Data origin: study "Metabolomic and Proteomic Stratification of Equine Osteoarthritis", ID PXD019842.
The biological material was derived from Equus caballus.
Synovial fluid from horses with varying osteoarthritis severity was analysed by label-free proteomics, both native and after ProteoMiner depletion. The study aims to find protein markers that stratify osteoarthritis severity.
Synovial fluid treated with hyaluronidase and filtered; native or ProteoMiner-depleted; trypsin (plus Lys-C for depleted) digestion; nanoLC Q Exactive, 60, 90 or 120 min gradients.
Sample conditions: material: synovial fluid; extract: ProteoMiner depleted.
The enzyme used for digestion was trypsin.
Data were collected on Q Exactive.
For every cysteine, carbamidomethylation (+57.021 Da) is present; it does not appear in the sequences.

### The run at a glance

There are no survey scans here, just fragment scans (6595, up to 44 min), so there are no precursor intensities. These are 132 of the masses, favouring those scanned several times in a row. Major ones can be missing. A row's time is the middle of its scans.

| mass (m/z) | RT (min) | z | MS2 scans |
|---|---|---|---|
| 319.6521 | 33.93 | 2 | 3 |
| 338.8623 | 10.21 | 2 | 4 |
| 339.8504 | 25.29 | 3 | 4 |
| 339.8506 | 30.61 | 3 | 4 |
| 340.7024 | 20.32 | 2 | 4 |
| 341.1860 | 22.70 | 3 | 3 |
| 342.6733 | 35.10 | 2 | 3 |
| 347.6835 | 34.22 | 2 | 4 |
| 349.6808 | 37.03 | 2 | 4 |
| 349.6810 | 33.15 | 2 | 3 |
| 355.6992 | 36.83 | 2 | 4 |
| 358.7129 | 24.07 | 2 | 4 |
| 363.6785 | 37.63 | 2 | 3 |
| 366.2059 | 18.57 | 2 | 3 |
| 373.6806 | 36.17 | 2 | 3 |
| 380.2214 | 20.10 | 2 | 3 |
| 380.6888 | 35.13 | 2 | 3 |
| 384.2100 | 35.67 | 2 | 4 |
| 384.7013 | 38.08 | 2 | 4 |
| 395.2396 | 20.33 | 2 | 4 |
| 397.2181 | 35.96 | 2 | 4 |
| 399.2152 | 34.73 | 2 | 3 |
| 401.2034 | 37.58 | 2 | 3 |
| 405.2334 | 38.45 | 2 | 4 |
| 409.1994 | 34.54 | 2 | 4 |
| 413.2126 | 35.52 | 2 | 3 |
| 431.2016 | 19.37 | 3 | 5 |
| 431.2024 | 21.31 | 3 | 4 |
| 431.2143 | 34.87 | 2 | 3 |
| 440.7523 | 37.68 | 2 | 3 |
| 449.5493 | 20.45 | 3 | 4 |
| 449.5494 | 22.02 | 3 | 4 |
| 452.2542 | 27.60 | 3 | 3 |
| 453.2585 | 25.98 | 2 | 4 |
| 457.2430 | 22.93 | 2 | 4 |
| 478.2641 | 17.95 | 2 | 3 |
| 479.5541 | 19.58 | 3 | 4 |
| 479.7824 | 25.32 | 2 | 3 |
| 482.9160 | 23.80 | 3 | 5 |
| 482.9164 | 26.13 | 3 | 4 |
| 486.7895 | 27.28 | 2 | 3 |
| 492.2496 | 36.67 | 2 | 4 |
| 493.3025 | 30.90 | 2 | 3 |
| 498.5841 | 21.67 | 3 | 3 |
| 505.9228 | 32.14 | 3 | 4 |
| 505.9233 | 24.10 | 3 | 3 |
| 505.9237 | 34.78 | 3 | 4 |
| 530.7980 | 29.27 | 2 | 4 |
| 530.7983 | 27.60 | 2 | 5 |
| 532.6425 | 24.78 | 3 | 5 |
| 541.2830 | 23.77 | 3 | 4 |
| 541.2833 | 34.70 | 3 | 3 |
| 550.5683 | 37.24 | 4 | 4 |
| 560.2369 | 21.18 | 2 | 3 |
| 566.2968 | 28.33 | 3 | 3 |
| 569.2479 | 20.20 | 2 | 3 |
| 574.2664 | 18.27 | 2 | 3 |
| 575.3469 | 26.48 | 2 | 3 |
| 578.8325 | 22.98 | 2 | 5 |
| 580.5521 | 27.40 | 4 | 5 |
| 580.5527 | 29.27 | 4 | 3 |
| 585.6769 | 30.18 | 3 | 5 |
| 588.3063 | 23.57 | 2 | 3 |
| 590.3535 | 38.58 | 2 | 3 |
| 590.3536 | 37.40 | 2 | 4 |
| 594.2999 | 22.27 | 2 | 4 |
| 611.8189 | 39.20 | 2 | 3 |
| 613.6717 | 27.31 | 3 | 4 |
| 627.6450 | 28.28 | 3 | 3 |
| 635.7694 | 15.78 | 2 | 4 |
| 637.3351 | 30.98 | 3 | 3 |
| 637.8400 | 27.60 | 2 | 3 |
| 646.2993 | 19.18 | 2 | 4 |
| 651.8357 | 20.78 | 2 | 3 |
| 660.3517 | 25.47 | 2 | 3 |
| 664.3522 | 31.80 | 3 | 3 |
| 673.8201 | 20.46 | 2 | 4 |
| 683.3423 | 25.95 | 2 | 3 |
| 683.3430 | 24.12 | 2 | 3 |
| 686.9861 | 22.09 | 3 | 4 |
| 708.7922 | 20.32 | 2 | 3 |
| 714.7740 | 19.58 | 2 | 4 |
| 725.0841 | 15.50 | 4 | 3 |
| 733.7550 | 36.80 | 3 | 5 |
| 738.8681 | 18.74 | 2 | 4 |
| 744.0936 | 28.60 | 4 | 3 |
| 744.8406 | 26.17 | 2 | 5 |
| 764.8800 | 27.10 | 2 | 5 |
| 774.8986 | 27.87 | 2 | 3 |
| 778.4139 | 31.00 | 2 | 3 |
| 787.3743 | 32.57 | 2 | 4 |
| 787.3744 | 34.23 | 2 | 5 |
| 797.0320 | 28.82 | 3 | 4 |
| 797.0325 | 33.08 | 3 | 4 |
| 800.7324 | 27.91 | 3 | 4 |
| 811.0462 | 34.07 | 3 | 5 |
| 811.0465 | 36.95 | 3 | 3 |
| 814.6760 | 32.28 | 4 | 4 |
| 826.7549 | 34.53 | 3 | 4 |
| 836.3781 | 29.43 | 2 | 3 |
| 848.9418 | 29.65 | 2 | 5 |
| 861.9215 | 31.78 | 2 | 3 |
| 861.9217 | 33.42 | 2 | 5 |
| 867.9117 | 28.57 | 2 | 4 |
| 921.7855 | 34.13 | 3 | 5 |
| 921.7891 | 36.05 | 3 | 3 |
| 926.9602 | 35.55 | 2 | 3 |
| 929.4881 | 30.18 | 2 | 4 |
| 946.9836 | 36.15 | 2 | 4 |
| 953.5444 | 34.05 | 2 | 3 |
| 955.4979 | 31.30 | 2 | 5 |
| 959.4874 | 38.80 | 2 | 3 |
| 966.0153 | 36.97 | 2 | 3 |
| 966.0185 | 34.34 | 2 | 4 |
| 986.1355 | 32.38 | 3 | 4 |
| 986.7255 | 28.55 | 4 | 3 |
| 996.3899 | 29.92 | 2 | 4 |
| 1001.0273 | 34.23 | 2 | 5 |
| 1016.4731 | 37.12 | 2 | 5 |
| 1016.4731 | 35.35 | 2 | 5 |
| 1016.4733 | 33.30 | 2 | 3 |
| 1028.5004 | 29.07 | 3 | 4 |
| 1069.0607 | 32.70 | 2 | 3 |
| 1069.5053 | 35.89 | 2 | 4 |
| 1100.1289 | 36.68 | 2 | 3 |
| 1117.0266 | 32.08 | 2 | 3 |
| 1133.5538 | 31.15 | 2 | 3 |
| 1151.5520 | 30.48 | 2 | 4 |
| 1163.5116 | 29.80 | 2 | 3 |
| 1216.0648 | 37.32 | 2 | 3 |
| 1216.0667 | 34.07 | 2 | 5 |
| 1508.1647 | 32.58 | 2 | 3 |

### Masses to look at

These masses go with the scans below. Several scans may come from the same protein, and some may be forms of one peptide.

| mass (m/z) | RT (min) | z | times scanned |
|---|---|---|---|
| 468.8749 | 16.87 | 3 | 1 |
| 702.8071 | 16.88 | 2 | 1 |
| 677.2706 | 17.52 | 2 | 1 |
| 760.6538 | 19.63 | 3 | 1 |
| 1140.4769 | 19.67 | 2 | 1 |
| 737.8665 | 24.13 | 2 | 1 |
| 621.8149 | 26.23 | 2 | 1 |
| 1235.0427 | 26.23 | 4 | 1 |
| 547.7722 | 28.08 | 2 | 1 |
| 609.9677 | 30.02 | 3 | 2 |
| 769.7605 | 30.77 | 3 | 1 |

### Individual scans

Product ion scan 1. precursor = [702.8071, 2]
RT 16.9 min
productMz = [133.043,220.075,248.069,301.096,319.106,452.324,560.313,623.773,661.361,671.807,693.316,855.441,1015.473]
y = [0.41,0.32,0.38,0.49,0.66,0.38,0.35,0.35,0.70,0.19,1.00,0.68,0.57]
Assigned peaks:
560.313	y5
661.361	y6 +T
855.441	y8 +GH
1015.473	y9 +C
248.069	b2 +CS
319.106	b3 +A
301.096	b3-H2O
133.043	a1
220.075	a2
Likeliest peptide: CSAACGHTGVQTR
Est. probability: 99%
From: Cartilage intermediate layer protein (CILP, F7C2J3)

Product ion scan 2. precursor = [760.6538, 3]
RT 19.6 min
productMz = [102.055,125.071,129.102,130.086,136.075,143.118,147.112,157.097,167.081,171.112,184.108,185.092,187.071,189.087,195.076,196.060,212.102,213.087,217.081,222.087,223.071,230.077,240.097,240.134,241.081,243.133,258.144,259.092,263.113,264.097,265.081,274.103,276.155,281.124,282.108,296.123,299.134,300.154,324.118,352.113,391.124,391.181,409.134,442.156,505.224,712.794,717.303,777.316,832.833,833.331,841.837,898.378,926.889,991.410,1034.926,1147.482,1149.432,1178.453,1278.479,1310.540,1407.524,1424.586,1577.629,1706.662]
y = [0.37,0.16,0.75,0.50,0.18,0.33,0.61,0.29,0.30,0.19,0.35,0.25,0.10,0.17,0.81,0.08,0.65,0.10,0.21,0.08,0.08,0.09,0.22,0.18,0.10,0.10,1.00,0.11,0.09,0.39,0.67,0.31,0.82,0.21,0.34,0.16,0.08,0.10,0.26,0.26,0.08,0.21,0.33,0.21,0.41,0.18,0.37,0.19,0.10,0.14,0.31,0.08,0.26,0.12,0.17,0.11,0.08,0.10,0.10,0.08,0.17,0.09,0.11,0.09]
Assigned peaks:
147.112	y1 +K
276.155	y2 +E
391.181	y3 +D
505.224	y4 +N
717.303	y6 +PD
1147.482	y9 +CRN
1310.540	y10 +Y
1424.586	y11 +N
712.794	y11++
777.316	y12++ +E
841.837	y13++ +E
898.378	y14++ +L
926.889	y15++ +G
991.410	y16++ +E
1034.926	y17++ +S
212.102	b2 +NP
299.134	b3 +S
129.102	y1-H2O
130.086	y1-NH3
258.144	y2-H2O
832.833	y13-H2O++
833.331	y13-NH3++
195.076	b2-NH3
281.124	b3-H2O
282.108	b3-NH3
184.108	a2
143.118	internal GL-CO
157.097	internal PS-CO
167.081	internal PS-H2O
171.112	internal GL
185.092	internal PS
187.071	internal EG
189.087	internal SE-CO
213.087	internal PD
217.081	internal SE
230.077	internal DN
241.081	internal EE-H2O
243.133	internal LE
259.092	internal EE
274.103	internal SEG
300.154	internal EGL
442.156	internal PDND
102.055	imm(E)
136.075	imm(Y)
Likeliest peptide: NPSEGLEENYCRNPDNDEK
Est. probability: 99%
From: Plasminogen (PLG, A0A9L0SQ87)

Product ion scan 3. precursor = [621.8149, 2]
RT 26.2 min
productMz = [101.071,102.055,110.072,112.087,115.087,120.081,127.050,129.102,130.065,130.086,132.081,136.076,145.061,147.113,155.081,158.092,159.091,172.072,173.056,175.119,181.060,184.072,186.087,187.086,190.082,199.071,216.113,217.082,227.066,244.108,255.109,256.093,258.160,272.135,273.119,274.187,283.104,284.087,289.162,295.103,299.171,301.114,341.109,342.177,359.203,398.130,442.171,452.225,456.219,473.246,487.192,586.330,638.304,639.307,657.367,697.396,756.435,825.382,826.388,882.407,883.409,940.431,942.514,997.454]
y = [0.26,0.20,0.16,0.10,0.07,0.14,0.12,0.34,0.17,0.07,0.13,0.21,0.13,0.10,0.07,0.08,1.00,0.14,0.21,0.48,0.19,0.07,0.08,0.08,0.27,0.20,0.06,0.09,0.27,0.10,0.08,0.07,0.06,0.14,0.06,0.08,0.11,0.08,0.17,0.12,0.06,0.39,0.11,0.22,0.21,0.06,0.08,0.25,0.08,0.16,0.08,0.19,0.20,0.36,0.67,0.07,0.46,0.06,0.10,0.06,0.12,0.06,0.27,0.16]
Assigned peaks:
175.119	y1 +R
359.203	y3 +PS
473.246	y4 +N
586.330	y5 +L
657.367	y6 +A
756.435	y7 +V
942.514	y8 +W
173.056	b2 +N[Deamidated]G
301.114	b3 +Q
487.192	b4 +W
158.092	y1-NH3
342.177	y3-NH3
456.219	y4-NH3
283.104	b3-H2O
284.087	b3-NH3
145.061	a2
273.119	a3
186.087	internal GQ
299.171	internal ALN
101.071	imm(Q)
112.087	imm(R-NH3)
159.091	imm(W)
Likeliest peptide: N[Deamidated]GQWVALNPSR
Est. probability: 95%
From: Complement factor H (CFH, F7E3H8)

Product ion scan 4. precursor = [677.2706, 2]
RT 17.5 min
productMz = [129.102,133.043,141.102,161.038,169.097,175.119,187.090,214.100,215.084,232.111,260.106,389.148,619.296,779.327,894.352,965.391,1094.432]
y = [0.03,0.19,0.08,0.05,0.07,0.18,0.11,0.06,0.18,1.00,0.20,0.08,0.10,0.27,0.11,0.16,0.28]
Assigned peaks:
175.119	y1 +R
619.296	y5
779.327	y6 +C
894.352	y7 +D
965.391	y8 +A
1094.432	y9 +E
260.106	b2 +CV
389.148	b3 +E
133.043	a1
232.111	a2
Likeliest peptide: CVEADCGQMQR
Est. probability: 99%
From: Complement C5 (C5, A0A9L0RMF3)

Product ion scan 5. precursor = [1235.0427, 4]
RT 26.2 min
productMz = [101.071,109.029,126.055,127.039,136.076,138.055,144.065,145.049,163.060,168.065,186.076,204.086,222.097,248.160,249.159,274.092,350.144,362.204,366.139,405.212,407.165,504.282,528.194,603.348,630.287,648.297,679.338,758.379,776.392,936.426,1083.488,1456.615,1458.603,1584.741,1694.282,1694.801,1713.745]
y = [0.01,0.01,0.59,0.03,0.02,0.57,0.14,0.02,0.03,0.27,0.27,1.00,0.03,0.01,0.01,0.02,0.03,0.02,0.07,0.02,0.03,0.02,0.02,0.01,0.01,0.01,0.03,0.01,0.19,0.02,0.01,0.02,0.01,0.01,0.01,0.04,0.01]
Assigned peaks: nothing assigned
Likeliest peptide: no reliable match

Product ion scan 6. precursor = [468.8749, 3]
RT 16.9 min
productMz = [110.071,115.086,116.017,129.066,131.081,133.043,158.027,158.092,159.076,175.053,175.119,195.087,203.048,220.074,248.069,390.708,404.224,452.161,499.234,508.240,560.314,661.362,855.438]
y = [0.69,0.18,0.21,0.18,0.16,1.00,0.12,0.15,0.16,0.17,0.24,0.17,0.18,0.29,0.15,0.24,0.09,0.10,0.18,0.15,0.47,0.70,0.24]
Same neutral mass as scan 1, in a different charge state and at about the same time. Shared peaks include scan 1's b2, y5, y6 and y8.
Assigned peaks:
175.119	y1 +R
404.224	y3 +QT
560.314	y5 +GV
661.362	y6 +T
855.438	y8 +GH
508.240	y9++ +C
248.069	b2 +CS
158.092	y1-NH3
390.708	y7-H2O++
499.234	y9-H2O++
133.043	a1
220.074	a2
131.081	internal SA-CO
159.076	internal SA
195.087	internal GH
110.071	imm(H)
Likeliest peptide: CSAACGHTGVQTR
Est. probability: 99%
From: Cartilage intermediate layer protein (CILP, F7C2J3)

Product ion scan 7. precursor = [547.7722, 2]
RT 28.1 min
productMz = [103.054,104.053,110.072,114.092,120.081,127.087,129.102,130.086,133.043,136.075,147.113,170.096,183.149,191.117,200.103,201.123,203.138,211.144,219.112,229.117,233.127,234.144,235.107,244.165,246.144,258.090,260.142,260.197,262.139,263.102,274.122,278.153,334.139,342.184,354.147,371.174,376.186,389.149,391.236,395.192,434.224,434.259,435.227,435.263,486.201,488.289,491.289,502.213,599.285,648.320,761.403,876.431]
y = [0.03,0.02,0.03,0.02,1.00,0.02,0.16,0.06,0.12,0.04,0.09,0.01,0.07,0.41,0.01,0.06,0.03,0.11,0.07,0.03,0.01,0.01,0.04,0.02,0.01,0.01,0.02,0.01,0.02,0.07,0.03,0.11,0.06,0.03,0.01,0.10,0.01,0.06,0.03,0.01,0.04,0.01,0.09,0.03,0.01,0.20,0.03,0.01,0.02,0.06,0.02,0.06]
Assigned peaks:
147.113	y1 +K
278.153	y2 +M
391.236	y3 +L
488.289	y4 +P
648.320	y5 +C
761.403	y6 +L
876.431	y7 +D
219.112	b2 +AF
334.139	b3 +D
129.102	y1-H2O
130.086	y1-NH3
260.142	y2-H2O
191.117	a2
183.149	internal PL-CO
201.123	internal DL-CO
211.144	internal PL
229.117	internal DL
235.107	internal FD-CO
258.090	internal CP
263.102	internal FD
274.122	internal LC
342.184	internal PLM
371.174	internal LCP
376.186	internal FDL
389.149	internal DLC
486.201	internal DLCP
502.213	internal CPLM
104.053	imm(M)
120.081	imm(F)
133.043	imm(C(cam))
Likeliest peptide: AFDLCPLMK
Est. probability: 99%
From: Complement C5 (C5, A0A9L0RMF3)

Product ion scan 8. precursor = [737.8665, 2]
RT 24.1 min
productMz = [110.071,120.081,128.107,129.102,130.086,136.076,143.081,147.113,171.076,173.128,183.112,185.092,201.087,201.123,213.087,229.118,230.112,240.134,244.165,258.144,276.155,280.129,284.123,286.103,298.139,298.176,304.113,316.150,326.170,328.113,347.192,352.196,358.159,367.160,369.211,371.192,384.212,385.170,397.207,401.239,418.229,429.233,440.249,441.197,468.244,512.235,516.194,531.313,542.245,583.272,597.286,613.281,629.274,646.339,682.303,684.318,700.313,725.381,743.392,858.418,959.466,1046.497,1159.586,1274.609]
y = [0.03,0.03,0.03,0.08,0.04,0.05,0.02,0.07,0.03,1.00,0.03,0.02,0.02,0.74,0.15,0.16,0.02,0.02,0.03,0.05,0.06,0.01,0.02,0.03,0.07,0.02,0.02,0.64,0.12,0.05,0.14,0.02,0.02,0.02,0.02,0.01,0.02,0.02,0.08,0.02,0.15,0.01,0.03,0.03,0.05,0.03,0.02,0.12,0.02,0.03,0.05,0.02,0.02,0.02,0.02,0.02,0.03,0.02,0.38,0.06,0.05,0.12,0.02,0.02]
Assigned peaks:
147.113	y1 +K
276.155	y2 +E
347.192	y3 +A
418.229	y4 +A
531.313	y5 +L
646.339	y6 +D
743.392	y7 +P
858.418	y8 +D
959.466	y9 +T
1046.497	y10 +S
1159.586	y11 +L
1274.609	y12 +D
201.123	b2 +SL
316.150	b3 +D
429.233	b4 +L
129.102	y1-H2O
130.086	y1-NH3
258.144	y2-H2O
725.381	y7-H2O
183.112	b2-H2O
298.139	b3-H2O
173.128	a2
401.239	a4
143.081	internal AA
185.092	internal DP-CO
201.087	internal AE
213.087	internal DP
229.118	internal LD
286.103	internal STD-H2O
304.113	internal STD
326.170	internal PDL
328.113	internal DPD
371.192	internal DLAA
397.207	internal PDLA
441.197	internal DPDL
468.244	internal PDLAA
597.286	internal PDLAAE
Likeliest peptide: SLDLSTDPDLAAEK
Est. probability: 99%
From: Angiotensinogen (AGT, F6W4R2)

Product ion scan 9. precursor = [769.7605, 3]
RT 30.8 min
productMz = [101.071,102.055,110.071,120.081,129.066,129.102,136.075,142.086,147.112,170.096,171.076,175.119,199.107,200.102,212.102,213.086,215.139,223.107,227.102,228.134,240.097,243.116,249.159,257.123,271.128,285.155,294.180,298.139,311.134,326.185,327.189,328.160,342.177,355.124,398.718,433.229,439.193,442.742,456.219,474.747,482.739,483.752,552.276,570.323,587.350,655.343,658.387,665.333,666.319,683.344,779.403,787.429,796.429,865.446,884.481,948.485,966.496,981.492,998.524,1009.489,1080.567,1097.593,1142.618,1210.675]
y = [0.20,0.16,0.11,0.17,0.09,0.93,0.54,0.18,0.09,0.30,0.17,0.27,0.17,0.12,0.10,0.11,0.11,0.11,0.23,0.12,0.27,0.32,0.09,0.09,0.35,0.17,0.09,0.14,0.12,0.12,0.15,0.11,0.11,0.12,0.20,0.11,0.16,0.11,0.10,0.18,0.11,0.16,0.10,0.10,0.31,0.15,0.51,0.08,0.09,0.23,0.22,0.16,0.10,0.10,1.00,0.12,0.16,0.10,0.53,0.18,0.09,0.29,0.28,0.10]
Assigned peaks:
175.119	y1 +R
587.350	y5
294.180	y5++
658.387	y6 +A
787.429	y7 +E
884.481	y8 +P
442.742	y8++
998.524	y9 +N
257.123	b2 +QQ
328.160	b3 +A
456.219	b4 +Q
683.344	b6 +LN
796.429	b7 +L
1097.593	b10 +STL
1210.675	b11 +L
570.323	y5-NH3
981.492	y9-NH3
240.097	b2-NH3
311.134	b3-NH3
439.193	b4-NH3
552.276	b5-NH3
665.333	b6-H2O
666.319	b6-NH3
779.403	b7-NH3
865.446	b8-H2O
966.496	b9-H2O
1080.567	b10-NH3
101.071	a1
199.107	internal PT
200.102	internal QA
212.102	internal NP
215.139	internal TL
227.102	internal PE
228.134	internal LN
298.139	internal PEA
102.055	imm(E)
Likeliest peptide: QQAQLNLSTLLVNPEAPTLTR
Est. probability: 99%
From: Fatty acid synthase (FASN, F7DDN1)

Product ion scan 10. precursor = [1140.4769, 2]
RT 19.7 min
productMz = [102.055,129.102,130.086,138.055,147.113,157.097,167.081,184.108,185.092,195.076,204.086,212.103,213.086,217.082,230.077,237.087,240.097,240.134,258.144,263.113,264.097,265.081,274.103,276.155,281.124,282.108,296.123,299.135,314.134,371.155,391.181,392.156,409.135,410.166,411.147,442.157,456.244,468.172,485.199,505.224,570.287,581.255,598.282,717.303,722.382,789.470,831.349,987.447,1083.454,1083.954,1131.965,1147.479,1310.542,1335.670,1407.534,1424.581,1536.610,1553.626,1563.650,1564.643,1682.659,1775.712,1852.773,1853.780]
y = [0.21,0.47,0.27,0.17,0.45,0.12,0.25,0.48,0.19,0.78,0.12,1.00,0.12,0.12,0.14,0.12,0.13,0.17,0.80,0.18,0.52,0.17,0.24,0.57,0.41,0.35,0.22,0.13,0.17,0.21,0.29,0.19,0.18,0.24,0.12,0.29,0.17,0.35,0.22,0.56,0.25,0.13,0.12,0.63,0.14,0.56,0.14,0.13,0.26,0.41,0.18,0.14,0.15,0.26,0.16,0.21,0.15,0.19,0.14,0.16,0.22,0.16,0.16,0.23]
The same neutral mass as scan 2, in a different charge state and at about the same time. Shared peaks include that scan's y1, y2, y3, y4, y6, y9, y10 and y11.
Assigned peaks:
147.113	y1 +K
276.155	y2 +E
391.181	y3 +D
505.224	y4 +N
717.303	y6 +PD
831.349	y7 +N
987.447	y8 +R
1147.479	y9 +C
1310.542	y10 +Y
1424.581	y11 +N
1553.626	y12 +E
1682.659	y13 +E
1852.773	y15 +GL
1083.454	y18++ +PSE
212.103	b2 +NP
299.135	b3 +S
485.199	b5 +EG
598.282	b6 +L
1563.650	b13
1775.712	b15 +PD
129.102	y1-H2O
130.086	y1-NH3
258.144	y2-H2O
1536.610	y12-NH3
195.076	b2-NH3
281.124	b3-H2O
282.108	b3-NH3
410.166	b4-H2O
411.147	b4-NH3
468.172	b5-NH3
581.255	b6-NH3
184.108	a2
570.287	a6
1131.965	precursor-NH3++
157.097	internal PS-CO
167.081	internal PS-H2O
185.092	internal PS
213.086	internal PD
217.082	internal SE
230.077	internal DN
274.103	internal SEG
296.123	internal PSE-H2O
314.134	internal PSE
371.155	internal PSEG
442.157	internal PDND
102.055	imm(E)
1083.954	y18++ isotope
1564.643	b13 isotope
1853.780	y15 isotope
Likeliest peptide: NPSEGLEENYCRNPDNDEK
Est. probability: 99%
From: Plasminogen (PLG, A0A9L0SQ87)

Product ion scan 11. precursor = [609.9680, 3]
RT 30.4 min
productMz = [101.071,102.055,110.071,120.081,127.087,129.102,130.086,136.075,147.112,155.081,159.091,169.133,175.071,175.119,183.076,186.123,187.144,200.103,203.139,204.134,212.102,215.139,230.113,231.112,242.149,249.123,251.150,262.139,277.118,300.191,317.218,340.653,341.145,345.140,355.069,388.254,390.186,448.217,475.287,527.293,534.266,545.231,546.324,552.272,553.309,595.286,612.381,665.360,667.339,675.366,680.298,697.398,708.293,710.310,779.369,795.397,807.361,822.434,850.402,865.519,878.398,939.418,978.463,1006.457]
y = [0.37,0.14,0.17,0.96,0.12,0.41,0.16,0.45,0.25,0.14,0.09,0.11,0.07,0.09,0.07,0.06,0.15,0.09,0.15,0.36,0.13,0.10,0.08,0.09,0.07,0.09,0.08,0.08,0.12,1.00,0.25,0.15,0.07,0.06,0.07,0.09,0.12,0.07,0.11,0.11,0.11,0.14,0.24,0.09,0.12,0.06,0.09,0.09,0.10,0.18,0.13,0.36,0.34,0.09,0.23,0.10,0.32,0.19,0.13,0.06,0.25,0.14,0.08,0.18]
Assigned peaks:
147.112	y1 +K
204.134	y2 +G
317.218	y3 +L
388.254	y4 +A
475.287	y5 +S
546.324	y6 +A
675.366	y7 +E
822.434	y8 +F
545.231	b5
708.293	b6 +Y
807.361	b7 +V
878.398	b8 +A
1006.457	b9 +Q
129.102	y1-H2O
130.086	y1-NH3
186.123	y2-H2O
300.191	y3-NH3
175.071	a2
680.298	a6
779.369	a7
850.402	a8
978.463	a9
200.103	internal AQ
212.102	internal ASA-H2O
230.113	internal ASA
242.149	internal ALG
249.123	internal FE-CO
277.118	internal FE
101.071	imm(Q)
102.055	imm(E)
120.081	imm(F)
136.075	imm(Y)
Likeliest peptide: DSGREYVAQFEASALGK
Est. probability: 99%
From: Apolipoprotein A-I (APOA1, A0A9L0RR06)

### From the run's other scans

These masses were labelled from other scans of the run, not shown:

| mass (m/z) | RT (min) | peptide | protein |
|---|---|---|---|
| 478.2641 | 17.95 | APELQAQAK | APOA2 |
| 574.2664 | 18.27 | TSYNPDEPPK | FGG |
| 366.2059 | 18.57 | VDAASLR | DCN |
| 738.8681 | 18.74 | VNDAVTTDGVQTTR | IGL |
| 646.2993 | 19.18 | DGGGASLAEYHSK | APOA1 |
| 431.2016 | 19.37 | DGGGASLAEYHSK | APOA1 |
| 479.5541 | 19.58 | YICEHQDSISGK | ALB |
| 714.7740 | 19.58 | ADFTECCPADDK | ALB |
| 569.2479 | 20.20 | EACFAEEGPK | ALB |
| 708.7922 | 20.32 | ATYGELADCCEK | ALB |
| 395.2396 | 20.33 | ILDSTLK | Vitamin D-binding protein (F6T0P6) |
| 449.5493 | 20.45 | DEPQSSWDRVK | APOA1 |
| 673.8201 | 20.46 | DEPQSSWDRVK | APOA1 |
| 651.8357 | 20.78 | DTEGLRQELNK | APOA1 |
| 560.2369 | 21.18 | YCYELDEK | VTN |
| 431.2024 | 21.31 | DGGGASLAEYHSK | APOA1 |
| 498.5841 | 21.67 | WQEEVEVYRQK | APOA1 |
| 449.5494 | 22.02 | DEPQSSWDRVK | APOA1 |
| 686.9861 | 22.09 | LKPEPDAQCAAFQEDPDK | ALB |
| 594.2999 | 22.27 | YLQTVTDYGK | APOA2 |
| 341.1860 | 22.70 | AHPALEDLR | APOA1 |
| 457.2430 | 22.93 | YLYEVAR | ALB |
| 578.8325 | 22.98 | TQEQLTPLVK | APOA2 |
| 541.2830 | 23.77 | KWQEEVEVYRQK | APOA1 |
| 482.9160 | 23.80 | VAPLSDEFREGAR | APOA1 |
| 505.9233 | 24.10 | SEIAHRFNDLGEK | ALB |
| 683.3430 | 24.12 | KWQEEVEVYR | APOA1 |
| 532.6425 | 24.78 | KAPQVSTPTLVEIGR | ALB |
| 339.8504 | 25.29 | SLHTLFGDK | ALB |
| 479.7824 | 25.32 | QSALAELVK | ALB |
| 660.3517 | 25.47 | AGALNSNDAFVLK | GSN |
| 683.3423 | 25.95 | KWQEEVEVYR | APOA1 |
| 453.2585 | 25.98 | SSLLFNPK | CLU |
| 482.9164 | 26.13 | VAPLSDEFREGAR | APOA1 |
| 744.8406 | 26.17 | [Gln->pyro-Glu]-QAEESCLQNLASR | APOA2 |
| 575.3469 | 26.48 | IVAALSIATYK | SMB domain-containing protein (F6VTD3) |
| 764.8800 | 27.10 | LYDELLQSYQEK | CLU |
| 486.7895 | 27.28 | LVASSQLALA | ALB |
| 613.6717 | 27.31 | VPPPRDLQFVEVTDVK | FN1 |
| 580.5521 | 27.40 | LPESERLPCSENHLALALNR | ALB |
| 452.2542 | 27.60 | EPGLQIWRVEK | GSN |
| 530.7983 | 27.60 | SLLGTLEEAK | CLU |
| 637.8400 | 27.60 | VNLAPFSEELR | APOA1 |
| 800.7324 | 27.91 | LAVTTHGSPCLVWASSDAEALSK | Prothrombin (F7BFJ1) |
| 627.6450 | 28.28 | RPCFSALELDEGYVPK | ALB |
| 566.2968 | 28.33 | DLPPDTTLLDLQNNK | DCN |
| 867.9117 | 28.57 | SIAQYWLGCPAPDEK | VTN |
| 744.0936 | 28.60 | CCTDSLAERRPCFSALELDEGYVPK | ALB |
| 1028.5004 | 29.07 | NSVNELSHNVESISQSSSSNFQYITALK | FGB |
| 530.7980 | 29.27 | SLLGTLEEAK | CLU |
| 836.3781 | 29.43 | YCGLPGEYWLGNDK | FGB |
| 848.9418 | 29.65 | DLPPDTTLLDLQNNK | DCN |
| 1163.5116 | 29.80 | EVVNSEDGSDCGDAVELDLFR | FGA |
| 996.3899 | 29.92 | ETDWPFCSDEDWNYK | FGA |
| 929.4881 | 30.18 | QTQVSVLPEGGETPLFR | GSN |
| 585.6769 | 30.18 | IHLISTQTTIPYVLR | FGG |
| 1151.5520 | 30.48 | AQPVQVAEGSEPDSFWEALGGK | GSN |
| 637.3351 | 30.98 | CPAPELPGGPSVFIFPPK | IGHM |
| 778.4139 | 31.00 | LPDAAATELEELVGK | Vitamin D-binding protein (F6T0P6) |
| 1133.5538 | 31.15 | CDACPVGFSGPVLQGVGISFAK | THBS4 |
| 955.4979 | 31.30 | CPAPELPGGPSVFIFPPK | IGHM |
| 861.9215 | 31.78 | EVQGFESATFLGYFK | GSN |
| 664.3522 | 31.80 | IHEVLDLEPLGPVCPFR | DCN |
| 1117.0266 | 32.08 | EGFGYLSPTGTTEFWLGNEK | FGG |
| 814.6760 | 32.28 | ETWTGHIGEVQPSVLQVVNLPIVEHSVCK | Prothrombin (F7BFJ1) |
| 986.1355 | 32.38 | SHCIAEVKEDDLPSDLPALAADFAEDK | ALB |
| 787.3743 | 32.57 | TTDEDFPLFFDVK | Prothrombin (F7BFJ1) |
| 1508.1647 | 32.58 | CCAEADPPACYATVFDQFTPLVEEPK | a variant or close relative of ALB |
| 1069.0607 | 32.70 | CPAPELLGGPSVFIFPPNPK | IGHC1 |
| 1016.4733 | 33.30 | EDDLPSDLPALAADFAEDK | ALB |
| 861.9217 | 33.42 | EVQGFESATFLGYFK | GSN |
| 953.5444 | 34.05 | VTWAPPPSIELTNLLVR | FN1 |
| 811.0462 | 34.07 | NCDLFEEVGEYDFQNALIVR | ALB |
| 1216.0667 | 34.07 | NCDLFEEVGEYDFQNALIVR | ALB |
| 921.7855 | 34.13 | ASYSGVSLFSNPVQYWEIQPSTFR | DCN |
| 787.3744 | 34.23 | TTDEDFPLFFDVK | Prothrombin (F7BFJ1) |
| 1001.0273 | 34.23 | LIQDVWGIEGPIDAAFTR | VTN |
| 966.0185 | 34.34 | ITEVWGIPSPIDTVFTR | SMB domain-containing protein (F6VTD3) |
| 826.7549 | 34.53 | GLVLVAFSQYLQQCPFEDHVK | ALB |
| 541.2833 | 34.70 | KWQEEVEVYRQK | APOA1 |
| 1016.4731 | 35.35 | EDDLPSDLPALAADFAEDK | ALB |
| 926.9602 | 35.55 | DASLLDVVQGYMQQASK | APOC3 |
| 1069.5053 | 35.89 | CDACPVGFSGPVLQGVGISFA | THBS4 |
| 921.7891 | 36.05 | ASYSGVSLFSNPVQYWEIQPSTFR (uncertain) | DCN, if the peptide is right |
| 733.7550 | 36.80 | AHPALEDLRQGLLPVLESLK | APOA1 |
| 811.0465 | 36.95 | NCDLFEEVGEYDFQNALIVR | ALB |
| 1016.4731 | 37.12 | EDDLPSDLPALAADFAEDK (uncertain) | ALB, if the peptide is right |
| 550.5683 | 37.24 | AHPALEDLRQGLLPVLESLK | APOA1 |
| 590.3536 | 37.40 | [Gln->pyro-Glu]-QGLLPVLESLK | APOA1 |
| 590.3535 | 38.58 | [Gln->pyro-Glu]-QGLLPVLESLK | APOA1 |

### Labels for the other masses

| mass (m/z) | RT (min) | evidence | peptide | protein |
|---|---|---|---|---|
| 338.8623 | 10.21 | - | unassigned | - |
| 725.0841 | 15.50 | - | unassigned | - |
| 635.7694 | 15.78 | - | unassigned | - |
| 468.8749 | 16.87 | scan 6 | CSAACGHTGVQTR | CILP |
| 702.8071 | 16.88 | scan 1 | CSAACGHTGVQTR | CILP |
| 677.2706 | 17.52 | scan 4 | CVEADCGQMQR | Complement C5 (A0A9L0RMF3) |
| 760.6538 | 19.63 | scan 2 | NPSEGLEENYCRNPDNDEK | PLG |
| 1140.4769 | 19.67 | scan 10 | NPSEGLEENYCRNPDNDEK | PLG |
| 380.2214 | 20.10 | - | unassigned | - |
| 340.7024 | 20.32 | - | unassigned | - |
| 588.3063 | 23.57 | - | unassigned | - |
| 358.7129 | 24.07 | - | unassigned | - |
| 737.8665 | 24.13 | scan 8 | SLDLSTDPDLAAEK | AGT |
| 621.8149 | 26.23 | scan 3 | N[Deamidated]GQWVALNPSR | CFH |
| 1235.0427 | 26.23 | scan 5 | unassigned | - |
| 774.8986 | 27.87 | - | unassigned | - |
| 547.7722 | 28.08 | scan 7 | AFDLCPLMK | Complement C5 (A0A9L0RMF3) |
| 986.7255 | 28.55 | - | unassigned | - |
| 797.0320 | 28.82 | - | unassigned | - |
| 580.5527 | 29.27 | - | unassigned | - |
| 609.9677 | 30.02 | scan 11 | DSGREYVAQFEASALGK | APOA1 |
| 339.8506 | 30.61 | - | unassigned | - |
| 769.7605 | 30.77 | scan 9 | QQAQLNLSTLLVNPEAPTLTR | FASN |
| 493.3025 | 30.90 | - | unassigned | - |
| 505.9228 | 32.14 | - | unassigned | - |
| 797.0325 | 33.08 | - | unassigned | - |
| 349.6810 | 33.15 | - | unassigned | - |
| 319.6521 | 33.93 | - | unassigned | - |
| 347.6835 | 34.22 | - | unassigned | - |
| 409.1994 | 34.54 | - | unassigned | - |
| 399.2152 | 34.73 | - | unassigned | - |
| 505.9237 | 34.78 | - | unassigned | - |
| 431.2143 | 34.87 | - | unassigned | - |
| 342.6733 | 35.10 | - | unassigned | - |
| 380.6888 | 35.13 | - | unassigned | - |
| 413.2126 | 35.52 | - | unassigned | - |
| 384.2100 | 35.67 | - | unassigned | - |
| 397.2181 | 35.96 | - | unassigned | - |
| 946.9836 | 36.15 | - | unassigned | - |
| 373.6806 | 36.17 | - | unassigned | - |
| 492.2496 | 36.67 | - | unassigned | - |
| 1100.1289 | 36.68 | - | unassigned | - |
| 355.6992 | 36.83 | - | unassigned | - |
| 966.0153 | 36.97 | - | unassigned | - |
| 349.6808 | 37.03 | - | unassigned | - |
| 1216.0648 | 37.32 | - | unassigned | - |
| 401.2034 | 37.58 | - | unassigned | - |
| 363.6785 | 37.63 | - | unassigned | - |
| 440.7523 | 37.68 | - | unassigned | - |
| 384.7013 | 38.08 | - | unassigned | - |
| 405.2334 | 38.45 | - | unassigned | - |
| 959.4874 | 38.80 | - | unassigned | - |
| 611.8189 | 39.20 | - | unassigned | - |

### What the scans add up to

- Scans 4 and 7: 2 peptides of Complement C5 (C5, A0A9L0RMF3). These scans cover residues 1155-1163 and 1527-1537 of its 1679 residues.